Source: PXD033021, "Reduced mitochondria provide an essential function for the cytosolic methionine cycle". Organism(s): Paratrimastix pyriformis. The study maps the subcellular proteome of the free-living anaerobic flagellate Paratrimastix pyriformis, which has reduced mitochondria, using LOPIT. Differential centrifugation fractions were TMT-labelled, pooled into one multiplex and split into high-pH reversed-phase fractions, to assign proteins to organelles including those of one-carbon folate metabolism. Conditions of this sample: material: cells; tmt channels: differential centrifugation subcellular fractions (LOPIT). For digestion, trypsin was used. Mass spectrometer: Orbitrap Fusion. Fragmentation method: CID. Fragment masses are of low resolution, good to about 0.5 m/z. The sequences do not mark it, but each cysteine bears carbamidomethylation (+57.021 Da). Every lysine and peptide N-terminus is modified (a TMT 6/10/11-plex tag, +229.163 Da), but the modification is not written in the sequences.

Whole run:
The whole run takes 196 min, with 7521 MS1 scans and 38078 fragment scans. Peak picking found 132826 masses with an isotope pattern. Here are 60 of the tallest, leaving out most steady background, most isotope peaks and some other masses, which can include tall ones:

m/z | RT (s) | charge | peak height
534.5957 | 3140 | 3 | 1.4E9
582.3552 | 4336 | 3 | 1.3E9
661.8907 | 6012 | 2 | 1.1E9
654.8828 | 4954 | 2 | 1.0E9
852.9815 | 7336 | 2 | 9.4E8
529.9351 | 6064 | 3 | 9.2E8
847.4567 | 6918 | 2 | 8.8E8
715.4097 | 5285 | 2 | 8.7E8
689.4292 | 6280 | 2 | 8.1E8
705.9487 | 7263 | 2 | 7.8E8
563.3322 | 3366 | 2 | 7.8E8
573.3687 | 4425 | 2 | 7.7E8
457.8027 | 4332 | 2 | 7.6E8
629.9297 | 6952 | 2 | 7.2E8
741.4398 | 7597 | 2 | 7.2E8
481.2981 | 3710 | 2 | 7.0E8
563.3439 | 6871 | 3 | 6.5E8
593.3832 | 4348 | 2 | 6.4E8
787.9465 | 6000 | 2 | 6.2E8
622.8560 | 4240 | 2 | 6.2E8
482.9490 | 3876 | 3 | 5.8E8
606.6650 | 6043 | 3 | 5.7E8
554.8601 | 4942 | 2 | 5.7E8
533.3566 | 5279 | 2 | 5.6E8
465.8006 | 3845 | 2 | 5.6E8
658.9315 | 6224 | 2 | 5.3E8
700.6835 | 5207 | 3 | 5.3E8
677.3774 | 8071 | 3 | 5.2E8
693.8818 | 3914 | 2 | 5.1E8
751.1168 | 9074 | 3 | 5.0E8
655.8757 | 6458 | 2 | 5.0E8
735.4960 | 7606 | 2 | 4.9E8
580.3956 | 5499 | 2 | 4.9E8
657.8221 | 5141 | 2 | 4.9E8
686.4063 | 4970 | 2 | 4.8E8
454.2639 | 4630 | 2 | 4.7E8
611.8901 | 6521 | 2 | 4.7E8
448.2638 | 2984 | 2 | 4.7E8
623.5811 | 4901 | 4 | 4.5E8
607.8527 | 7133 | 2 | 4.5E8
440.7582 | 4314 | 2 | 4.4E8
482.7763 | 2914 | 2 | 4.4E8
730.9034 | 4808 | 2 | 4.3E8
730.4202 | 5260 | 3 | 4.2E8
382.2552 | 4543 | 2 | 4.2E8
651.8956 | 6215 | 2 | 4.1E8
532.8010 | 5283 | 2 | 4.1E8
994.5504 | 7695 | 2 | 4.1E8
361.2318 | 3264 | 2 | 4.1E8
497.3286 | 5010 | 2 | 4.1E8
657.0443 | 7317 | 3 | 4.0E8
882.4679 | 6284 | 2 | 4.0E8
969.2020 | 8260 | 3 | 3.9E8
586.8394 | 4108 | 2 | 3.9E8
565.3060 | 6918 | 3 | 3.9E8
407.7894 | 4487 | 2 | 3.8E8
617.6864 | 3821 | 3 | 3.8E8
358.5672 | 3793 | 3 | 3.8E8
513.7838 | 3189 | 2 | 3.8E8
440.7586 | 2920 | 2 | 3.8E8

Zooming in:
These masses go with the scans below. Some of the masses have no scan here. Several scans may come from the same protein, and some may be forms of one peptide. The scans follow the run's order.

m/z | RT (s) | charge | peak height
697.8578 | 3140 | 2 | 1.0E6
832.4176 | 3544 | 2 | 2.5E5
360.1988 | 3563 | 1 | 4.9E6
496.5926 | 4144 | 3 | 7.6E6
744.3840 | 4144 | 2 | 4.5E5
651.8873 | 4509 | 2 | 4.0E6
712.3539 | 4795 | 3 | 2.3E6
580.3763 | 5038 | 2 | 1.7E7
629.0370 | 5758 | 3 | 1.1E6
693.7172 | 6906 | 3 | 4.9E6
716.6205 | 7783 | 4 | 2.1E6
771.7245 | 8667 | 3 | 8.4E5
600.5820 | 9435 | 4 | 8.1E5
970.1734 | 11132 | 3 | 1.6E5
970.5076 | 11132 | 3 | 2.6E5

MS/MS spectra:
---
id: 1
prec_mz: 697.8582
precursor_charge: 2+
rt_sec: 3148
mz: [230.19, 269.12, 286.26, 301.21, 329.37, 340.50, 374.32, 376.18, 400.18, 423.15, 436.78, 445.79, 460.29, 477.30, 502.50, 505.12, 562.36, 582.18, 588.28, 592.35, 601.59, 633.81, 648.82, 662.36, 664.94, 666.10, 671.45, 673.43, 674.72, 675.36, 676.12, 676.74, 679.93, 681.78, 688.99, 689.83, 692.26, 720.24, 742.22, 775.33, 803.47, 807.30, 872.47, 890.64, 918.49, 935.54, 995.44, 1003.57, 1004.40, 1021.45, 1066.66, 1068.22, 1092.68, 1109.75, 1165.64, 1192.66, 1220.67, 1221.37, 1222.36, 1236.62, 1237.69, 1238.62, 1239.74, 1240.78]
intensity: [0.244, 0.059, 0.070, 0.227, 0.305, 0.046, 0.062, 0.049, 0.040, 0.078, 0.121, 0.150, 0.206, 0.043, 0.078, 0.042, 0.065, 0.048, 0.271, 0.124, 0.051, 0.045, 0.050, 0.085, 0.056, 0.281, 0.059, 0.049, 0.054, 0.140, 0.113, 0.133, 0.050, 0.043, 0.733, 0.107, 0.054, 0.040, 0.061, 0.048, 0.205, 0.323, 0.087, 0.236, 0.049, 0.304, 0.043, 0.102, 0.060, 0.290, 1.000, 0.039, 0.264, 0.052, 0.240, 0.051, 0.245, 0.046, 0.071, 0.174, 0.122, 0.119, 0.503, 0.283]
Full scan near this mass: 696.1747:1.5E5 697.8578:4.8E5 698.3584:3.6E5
Best match: VMQSQSMAQR (prob. 99%)
Identified fragments: 286.26 (y(2)-NH3+); 301.21 (a(1)+); 329.37 (b(1)+); 374.32 (y(3)+); 460.29 (b(2)+); 505.12 (y(4)+); 588.28 (b(3)+); 592.35 (y(5)+); 675.36 (b(4)+); 688.99 (precursor-H2O++); 803.47 (b(5)+); 807.30 (y(7)+); 872.47 (b(6)-H2O+); 890.64 (b(6)+); 918.49 (y(8)-NH3+); 935.54 (y(8)+); 1003.57 (b(7)-H2O+); 1021.45 (b(7)+); 1066.66 (y(9)+); 1092.68 (b(8)+); 1192.66 (a(9)+); 1220.67 (b(9)+)

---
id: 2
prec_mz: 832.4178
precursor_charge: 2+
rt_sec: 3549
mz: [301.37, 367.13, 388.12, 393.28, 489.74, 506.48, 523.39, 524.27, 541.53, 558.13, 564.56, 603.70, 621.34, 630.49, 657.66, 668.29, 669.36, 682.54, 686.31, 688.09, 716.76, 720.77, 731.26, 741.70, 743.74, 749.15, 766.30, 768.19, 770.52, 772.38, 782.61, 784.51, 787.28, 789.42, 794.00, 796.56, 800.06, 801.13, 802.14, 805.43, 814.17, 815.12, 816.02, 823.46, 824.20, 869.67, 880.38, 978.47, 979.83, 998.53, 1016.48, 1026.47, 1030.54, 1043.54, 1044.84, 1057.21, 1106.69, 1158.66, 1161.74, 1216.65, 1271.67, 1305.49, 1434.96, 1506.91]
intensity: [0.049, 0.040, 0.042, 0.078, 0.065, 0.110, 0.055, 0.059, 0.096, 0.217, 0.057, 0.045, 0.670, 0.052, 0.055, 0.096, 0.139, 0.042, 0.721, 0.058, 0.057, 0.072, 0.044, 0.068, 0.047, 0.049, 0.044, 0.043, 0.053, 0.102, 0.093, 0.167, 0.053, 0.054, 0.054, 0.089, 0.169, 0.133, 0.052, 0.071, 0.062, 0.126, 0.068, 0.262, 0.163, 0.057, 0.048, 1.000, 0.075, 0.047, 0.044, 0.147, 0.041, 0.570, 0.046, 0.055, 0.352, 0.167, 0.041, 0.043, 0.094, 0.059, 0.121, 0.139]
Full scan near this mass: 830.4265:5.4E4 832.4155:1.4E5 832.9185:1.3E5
Best match: YLDQNDQPTNAR (prob. 99%)
Identified fragments: 393.28 (b(1)+); 506.48 (b(2)+); 558.13 (y(5)+); 621.34 (b(3)+); 668.29 (y(6)-H2O+); 669.36 (y(6)-NH3+); 686.31 (y(6)+); 784.51 (y(7)-NH3+); 823.46 (precursor-H2O++); 978.47 (b(6)+); 1026.47 (y(9)-NH3+); 1043.54 (y(9)+); 1106.69 (b(7)+); 1158.66 (y(10)+); 1271.67 (y(11)+)

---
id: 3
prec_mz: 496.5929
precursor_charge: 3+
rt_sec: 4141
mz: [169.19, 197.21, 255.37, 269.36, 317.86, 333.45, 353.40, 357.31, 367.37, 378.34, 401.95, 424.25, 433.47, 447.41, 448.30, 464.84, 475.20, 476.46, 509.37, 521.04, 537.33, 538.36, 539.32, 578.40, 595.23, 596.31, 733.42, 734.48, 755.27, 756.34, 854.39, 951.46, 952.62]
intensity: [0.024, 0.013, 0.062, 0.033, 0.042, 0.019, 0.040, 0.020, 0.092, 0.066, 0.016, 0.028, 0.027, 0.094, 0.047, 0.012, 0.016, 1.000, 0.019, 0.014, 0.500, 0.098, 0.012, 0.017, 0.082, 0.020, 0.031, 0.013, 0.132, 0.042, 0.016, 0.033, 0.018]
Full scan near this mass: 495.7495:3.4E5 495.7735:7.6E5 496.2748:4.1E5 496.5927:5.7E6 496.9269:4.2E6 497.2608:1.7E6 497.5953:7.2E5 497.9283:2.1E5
Best match: HGIPVCFDSAR (prob. 99%)
Identified fragments: 269.36 (b(3)++); 317.86 (b(4)++); 367.37 (b(5)++ or b(1)+); 378.34 (y(6)++); 424.25 (b(2)+); 447.41 (b(6)++); 476.46 (y(8)++); 537.33 (b(3)+); 538.36 (b(3)+ M+1); 595.23 (y(5)+); 596.31 (y(5)+ M+1); 733.42 (b(5)+); 734.48 (b(5)+ M+1); 755.27 (y(6)+); 756.34 (y(6)+ M+1); 854.39 (y(7)+); 951.46 (y(8)+); 952.62 (y(8)+ M+1)

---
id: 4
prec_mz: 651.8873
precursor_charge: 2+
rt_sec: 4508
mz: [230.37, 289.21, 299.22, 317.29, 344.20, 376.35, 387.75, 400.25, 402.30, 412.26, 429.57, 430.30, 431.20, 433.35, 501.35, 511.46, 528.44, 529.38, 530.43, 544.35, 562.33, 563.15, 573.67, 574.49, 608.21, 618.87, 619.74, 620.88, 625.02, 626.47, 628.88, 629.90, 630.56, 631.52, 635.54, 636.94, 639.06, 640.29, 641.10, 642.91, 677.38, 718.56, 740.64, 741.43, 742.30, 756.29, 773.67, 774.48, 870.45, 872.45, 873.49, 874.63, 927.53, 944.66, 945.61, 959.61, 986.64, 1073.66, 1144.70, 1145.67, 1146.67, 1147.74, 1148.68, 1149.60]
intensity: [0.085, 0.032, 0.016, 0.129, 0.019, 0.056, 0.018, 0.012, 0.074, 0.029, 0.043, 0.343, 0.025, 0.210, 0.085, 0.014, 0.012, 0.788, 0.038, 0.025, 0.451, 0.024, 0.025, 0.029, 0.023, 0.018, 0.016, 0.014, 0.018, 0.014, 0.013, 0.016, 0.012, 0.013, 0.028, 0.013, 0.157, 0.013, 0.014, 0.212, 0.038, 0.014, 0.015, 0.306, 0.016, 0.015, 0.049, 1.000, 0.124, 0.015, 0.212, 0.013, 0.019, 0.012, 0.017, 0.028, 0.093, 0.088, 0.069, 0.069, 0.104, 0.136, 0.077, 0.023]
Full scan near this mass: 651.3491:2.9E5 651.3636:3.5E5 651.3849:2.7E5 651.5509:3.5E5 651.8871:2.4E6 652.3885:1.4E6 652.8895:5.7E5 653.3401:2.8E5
Best match: SIVPDEGK (prob. 99%)
Identified fragments: 289.21 (a(1)+); 317.29 (b(1)+); 376.35 (y(1)+); 402.30 (a(2)+); 412.26 (b(2)-H2O+); 430.30 (b(2)+); 431.20 (b(2)+ M+1); 433.35 (y(2)+); 501.35 (a(3)+); 529.38 (b(3)+); 530.43 (b(3)+ M+1); 544.35 (y(3)-H2O+); 562.33 (y(3)+); 563.15 (y(3)+ M+1); 626.47 (b(4)+); 642.91 (precursor-H2O++); 677.38 (y(4)+); 741.43 (b(5)+); 742.30 (b(5)+ M+1); 774.48 (y(5)+); 870.45 (b(6)+); 873.49 (y(6)+); 874.63 (y(6)+ M+1); 927.53 (b(7)+); 986.64 (y(7)+)

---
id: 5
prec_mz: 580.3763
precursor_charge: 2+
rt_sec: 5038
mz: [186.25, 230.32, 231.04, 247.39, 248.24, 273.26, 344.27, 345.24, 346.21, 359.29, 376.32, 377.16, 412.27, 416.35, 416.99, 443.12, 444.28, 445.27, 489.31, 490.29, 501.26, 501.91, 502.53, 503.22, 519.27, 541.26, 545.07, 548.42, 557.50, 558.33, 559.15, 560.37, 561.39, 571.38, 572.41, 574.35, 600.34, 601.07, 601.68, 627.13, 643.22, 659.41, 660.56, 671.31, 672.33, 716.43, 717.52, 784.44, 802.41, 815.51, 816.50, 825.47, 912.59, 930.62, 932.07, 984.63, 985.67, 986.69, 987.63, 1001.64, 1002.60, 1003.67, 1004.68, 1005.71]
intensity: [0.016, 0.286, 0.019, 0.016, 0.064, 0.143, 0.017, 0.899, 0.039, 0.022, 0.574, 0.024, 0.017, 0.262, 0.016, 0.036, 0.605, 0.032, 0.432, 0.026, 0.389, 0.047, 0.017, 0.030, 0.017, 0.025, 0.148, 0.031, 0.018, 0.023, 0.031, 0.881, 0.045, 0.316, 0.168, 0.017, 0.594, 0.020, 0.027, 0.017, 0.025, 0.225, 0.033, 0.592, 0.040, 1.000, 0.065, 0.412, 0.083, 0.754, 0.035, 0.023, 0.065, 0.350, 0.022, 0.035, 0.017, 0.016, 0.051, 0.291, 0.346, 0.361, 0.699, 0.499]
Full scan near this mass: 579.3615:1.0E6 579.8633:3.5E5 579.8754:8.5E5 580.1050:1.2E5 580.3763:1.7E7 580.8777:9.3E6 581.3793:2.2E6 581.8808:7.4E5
Best match: DVGVALK (prob. 99%)
Identified fragments: 345.24 (b(1)+); 376.32 (y(1)+); 377.16 (y(1)+ M+1); 416.35 (a(2)+); 444.28 (b(2)+); 445.27 (b(2)+ M+1); 489.31 (y(2)+); 490.29 (y(2)+ M+1); 501.26 (b(3)+); 560.37 (y(3)+); 561.39 (y(3)+ M+1); 571.38 (precursor-H2O++); 600.34 (b(4)+); 659.41 (y(4)+); 660.56 (y(4)+ M+1); 671.31 (b(5)+); 672.33 (b(5)+ M+1); 716.43 (y(5)+); 717.52 (y(5)+ M+1); 784.44 (b(6)+); 815.51 (y(6)+); 816.50 (y(6)+ M+1)

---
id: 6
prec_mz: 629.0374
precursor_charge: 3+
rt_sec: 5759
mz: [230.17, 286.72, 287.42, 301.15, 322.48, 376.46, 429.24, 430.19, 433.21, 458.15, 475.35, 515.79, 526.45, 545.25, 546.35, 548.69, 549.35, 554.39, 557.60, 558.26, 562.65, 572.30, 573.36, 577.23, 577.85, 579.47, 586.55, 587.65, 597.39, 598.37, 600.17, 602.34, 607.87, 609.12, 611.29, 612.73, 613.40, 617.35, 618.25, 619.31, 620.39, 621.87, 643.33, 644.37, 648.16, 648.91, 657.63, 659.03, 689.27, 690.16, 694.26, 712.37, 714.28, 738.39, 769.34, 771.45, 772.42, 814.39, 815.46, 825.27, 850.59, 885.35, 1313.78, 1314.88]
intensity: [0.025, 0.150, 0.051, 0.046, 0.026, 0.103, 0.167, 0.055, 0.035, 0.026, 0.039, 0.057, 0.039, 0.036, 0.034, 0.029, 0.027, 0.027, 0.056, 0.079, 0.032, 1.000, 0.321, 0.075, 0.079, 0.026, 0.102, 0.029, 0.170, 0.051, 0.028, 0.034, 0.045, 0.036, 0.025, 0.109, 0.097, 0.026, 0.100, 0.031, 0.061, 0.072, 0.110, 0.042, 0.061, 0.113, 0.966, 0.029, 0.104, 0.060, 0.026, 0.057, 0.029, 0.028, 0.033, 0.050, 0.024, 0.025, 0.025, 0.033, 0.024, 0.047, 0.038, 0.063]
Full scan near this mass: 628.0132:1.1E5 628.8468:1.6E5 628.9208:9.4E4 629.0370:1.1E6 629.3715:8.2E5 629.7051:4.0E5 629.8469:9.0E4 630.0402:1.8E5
Best match: AQPVSGPFTGAAPVK (prob. 99%)
Identified fragments: 286.72 (y(3)++); 301.15 (b(1)+); 376.46 (y(1)+); 429.24 (b(2)+); 430.19 (b(2)+ M+1); 475.35 (y(2)+); 526.45 (b(3)+); 554.39 (y(3)-H2O+); 572.30 (y(3)+); 573.36 (y(3)+ M+1); 586.55 (b(10)++); 597.39 (a(4)+); 612.73 (b(11)-H2O++); 643.33 (y(4)+); 644.37 (y(4)+ M+1); 657.63 (b(12)++); 712.37 (b(5)+); 714.28 (y(5)+); 769.34 (b(6)+); 771.45 (y(6)+); 772.42 (y(6)+ M+1); 1313.78 (b(12)+)

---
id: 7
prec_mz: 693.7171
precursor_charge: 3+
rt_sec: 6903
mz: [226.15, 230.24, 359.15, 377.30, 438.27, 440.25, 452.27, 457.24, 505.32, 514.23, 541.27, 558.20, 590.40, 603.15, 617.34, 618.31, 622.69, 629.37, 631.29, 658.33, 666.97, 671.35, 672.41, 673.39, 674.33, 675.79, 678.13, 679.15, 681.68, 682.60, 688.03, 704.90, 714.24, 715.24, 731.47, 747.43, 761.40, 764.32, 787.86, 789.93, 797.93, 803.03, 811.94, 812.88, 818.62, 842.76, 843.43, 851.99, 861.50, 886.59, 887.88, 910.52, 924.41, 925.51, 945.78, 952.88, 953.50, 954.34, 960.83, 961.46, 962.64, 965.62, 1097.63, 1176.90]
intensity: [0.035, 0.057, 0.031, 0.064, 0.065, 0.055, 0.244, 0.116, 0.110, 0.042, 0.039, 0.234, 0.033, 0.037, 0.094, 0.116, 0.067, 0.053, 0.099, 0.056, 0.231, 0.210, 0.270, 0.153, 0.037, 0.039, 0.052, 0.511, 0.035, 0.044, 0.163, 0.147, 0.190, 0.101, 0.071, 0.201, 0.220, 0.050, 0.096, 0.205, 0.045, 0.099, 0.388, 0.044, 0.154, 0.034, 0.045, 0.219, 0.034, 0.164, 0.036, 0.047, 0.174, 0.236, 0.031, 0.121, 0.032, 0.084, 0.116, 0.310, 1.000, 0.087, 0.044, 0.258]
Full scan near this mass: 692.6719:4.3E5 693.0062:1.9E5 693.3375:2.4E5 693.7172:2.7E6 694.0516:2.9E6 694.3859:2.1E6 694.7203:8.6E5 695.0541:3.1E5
Best match: FQLERPNFFITPQGR (prob. 99%)
Identified fragments: 377.30 (b(1)+); 440.25 (y(4)-NH3+); 452.27 (b(5)++); 457.24 (y(4)+); 505.32 (b(2)+); 541.27 (y(5)-NH3+); 558.20 (y(5)+); 590.40 (a(3)+); 618.31 (b(3)+); 631.29 (b(8)++); 666.97 (y(11)++); 671.35 (y(6)+); 688.03 (precursor-H2O+++); 704.90 (b(9)++); 731.47 (y(12)++); 747.43 (b(4)+); 761.40 (b(10)++); 787.86 (y(13)++); 803.03 (b(11)-H2O++); 811.94 (b(11)++); 818.62 (y(7)+); 886.59 (b(5)-NH3+); 924.41 (b(13)++); 952.88 (b(14)++); 965.62 (y(8)+); 1097.63 (b(7)-NH3+)

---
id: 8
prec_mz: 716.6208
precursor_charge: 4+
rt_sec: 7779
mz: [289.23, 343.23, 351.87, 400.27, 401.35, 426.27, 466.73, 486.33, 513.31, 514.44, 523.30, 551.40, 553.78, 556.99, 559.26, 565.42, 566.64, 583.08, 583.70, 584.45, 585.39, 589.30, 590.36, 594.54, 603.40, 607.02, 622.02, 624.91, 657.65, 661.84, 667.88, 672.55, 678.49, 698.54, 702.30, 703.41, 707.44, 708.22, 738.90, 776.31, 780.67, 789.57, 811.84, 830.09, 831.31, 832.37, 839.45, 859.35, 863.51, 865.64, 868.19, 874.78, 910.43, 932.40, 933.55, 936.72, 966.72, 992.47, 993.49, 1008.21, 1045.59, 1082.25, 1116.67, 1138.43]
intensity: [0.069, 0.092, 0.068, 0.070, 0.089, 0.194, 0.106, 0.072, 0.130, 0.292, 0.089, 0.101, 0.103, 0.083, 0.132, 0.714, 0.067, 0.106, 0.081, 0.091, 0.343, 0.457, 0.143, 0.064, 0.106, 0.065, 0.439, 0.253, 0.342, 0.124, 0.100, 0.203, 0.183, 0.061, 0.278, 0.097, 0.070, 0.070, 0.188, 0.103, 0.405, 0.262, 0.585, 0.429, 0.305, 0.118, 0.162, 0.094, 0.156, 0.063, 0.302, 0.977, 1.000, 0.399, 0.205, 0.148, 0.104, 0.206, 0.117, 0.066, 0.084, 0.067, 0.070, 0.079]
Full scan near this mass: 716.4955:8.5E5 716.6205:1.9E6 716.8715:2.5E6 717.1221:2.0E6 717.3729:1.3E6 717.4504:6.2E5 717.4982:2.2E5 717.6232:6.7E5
Best match: NLYNEEHIAYTVAAITELYHNR (prob. 99%)
Identified fragments: 289.23 (y(2)+); 351.87 (y(5)++); 426.27 (y(3)+); 466.73 (y(7)++); 523.30 (y(8)++); 565.42 (b(7)++); 589.30 (y(4)+); 590.36 (y(4)+ M+1); 594.54 (y(10)++); 603.40 (b(3)-NH3+); 622.02 (b(8)++); 624.91 (y(16)+++); 657.65 (b(9)++); 667.88 (y(17)+++); 702.30 (y(5)+); 703.41 (y(5)+ M+1); 738.90 (b(10)++); 776.31 (y(13)++); 789.57 (b(11)++); 811.84 (y(14)++); 830.09 (b(12)-H2O++); 863.51 (b(5)+); 865.64 (b(13)-H2O++); 868.19 (y(15)++); 874.78 (b(13)++); 910.43 (b(14)++); 932.40 (y(7)+); 933.55 (y(7)+ M+1); 936.72 (y(16)++); 966.72 (b(15)++); 992.47 (b(6)+); 993.49 (b(6)+ M+1); 1008.21 (b(16)-H2O++); 1045.59 (y(8)+); 1116.67 (y(9)+); 1138.43 (b(18)++)

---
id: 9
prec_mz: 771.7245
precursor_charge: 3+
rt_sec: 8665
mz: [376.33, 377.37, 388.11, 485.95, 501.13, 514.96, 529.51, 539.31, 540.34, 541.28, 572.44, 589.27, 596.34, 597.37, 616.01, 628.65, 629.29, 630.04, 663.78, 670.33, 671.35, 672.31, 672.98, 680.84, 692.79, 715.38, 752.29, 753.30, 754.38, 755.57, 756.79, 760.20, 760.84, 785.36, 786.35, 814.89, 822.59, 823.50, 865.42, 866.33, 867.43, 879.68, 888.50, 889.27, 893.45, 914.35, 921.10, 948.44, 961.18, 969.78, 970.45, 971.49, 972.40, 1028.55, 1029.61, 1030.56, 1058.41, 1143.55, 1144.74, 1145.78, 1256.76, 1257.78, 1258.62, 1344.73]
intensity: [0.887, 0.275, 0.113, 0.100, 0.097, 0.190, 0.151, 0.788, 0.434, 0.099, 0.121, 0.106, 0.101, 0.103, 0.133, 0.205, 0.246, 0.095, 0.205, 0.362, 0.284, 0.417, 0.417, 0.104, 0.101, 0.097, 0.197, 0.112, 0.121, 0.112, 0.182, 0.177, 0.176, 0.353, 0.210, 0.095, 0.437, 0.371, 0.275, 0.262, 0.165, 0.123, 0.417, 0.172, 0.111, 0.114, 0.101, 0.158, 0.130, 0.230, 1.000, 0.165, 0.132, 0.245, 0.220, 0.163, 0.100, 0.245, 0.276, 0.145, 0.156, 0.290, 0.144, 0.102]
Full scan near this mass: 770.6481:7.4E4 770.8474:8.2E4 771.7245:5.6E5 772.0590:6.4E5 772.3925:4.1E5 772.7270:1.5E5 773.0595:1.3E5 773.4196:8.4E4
Best match: VEMYLYDLSGQDMYK (prob. 99%)
Identified fragments: 376.33 (y(1)+); 377.37 (y(1)+ M+1); 485.95 (y(6)++); 529.51 (y(7)++); 539.31 (y(2)+); 572.44 (b(7)++); 589.27 (b(3)+); 629.29 (b(8)++); 670.33 (y(3)+); 672.31 (b(9)++); 752.29 (b(4)+); 753.30 (b(4)+ M+1); 785.36 (y(4)+); 786.35 (y(4)+ M+1); 822.59 (b(12)++); 865.42 (b(5)+); 970.45 (y(6)+); 971.49 (y(6)+ M+1); 1028.55 (b(6)+); 1143.55 (b(7)+); 1256.76 (b(8)+)

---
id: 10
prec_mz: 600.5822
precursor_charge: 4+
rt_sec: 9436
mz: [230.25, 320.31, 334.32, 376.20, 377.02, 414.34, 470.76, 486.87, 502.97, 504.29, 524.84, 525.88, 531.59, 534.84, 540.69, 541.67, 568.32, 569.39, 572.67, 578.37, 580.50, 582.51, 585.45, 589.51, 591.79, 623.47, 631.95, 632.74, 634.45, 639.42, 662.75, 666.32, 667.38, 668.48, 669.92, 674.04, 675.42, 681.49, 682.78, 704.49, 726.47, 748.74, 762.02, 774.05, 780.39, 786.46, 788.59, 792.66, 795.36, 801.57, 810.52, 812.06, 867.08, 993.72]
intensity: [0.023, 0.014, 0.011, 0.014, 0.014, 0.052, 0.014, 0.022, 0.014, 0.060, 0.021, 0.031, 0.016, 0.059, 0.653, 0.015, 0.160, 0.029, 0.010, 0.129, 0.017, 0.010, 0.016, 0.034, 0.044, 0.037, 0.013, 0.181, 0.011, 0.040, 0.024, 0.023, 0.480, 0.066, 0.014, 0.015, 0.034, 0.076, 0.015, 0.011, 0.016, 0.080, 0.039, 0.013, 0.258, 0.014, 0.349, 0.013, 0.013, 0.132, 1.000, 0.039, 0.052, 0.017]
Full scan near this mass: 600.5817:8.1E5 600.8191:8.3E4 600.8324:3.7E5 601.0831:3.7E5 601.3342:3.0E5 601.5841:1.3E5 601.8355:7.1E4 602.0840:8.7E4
Best match: unassigned

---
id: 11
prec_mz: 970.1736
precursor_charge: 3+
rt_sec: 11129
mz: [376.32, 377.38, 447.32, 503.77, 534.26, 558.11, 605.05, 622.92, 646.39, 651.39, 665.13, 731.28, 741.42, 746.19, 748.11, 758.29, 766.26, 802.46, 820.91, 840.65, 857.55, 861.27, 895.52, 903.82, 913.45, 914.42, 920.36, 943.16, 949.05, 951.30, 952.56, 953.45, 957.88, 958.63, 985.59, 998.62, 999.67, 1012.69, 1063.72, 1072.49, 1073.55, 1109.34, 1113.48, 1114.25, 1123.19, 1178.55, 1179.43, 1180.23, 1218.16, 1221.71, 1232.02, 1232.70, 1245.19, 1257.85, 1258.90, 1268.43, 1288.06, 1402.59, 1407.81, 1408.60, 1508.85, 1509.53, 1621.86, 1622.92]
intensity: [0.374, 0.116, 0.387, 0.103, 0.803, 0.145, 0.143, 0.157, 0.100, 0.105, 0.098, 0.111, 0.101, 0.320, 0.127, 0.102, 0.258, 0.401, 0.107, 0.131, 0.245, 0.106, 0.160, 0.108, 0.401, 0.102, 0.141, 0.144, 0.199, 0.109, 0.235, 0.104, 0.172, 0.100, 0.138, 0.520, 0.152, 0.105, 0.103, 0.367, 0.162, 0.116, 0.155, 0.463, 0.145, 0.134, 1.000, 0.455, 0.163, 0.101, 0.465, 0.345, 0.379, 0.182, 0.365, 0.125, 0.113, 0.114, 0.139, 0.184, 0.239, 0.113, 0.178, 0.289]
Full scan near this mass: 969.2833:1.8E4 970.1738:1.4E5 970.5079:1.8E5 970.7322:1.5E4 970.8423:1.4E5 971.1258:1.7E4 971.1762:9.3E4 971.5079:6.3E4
Best match: SIQSIVQQMYTLCDVFTMSAK (prob. 99%)
Identified fragments: 376.32 (y(1)+); 377.38 (y(1)+ M+1); 447.32 (y(2)+); 534.26 (y(3)+); 741.42 (b(5)-NH3+); 746.19 (b(11)-H2O++); 802.46 (b(12)-H2O++); 857.55 (b(6)+); 895.52 (y(6)-H2O+); 913.45 (y(6)+); 914.42 (y(6)+ M+1); 949.05 (b(14)++); 985.59 (b(7)+); 998.62 (b(15)++); 1012.69 (y(7)+); 1072.49 (b(16)++); 1232.02 (b(19)++); 1407.81 (b(10)+); 1508.85 (b(11)+); 1621.86 (b(12)+)

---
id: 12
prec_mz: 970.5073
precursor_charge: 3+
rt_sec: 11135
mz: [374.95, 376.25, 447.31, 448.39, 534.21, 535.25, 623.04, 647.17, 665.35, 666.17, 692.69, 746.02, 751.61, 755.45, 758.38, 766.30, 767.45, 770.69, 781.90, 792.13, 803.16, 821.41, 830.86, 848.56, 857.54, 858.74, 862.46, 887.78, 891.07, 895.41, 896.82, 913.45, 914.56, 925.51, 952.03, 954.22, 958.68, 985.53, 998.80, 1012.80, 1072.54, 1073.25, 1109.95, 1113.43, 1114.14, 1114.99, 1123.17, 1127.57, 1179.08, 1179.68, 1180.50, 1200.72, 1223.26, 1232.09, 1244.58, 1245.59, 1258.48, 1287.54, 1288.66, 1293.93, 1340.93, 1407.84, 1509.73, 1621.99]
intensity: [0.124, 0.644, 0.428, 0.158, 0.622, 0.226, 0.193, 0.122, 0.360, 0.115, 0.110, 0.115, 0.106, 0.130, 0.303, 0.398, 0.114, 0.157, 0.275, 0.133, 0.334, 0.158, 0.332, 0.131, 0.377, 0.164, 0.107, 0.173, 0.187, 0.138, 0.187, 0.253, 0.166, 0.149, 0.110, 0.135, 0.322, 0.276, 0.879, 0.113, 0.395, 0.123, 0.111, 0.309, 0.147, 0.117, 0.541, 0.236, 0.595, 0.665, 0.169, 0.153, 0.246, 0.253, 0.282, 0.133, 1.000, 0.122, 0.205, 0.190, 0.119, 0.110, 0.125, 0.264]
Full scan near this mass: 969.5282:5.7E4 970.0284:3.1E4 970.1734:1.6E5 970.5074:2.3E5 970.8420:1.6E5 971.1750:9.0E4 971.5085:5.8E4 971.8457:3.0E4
Best match: SIQSIVQQMYTLCDVFTMSAK isolated at M+1 (prob. 80%); else SIQSIVQQ(+0.98)MYTLCDVFTMSAK (prob. 15%)
The 1 Da shift has two readings: isotope or deamidation.
Identified fragments, taking the likeliest candidate: 376.25 (y(1)+); 447.31 (y(2)+); 448.39 (y(2)+ M+1); 534.21 (y(3)+); 535.25 (y(3)+ M+1); 665.35 (y(4)+); 666.17 (y(4)+ M+1); 746.02 (b(11)-H2O++); 751.61 (y(11)++); 758.38 (b(5)+); 766.30 (y(5)+); 767.45 (y(5)+ M+1); 857.54 (b(6)+); 895.41 (y(6)-H2O+); 913.45 (y(6)+); 914.56 (y(6)+ M+1); 985.53 (b(7)+); 998.80 (b(15)++); 1113.43 (b(8)+ or b(17)-H2O++); 1127.57 (y(8)+); 1179.08 (b(18)-H2O++); 1244.58 (b(9)+); 1245.59 (b(9)+ M+1); 1287.54 (y(9)+); 1407.84 (b(10)+); 1621.99 (b(12)+)

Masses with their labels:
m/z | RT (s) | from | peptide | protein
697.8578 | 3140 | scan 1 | VMQSQSMAQR | Tryptophanase (A0ABQ8UYJ3)
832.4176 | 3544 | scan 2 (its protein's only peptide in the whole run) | YLDQNDQPTNAR | Centrosomal protein CEP41 (A0ABQ8UTL1) (rests on one peptide)
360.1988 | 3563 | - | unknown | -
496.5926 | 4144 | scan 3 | HGIPVCFDSAR | Tryptophanase (A0ABQ8UYJ3)
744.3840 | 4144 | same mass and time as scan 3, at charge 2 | HGIPVCFDSAR | Tryptophanase (A0ABQ8UYJ3)
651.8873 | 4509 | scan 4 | SIVPDEGK | Uncharacterized protein (A0ABQ8UUR5)
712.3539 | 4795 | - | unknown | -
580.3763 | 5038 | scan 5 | DVGVALK | Tryptophanase (A0ABQ8UYJ3)
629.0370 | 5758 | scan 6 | AQPVSGPFTGAAPVK | Uncharacterized protein (A0ABQ8UUR5)
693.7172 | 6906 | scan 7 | FQLERPNFFITPQGR | Tryptophanase (A0ABQ8UYJ3)
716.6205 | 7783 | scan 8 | NLYNEEHIAYTVAAITELYHNR | Tryptophanase (A0ABQ8UYJ3)
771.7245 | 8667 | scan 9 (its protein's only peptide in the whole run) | VEMYLYDLSGQDMYK | IFT27 (A0ABQ8UVR8) (rests on one peptide)
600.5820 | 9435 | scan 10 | unknown | -
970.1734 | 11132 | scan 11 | SIQSIVQQMYTLCDVFTMSAK | Tryptophanase (A0ABQ8UYJ3)
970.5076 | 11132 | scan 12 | SIQSIVQQMYTLCDVFTMSAK isolated at M+1 (uncertain) | Tryptophanase (A0ABQ8UYJ3)

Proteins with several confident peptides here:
- Scans 1, 3, 5, 7, 8, 11 and 12: 6 peptides of Tryptophanase (PAPYR_1484, A0ABQ8UYJ3). These scans cover residues 137-151, 276-286, 305-325, 354-360, 400-409 and 493-514 of its 558 residues.
- Scans 4 and 6: 2 peptides of Uncharacterized protein (PAPYR_1286, A0ABQ8UUR5). These scans cover residues 33-40 and 133-147 of its 215 residues.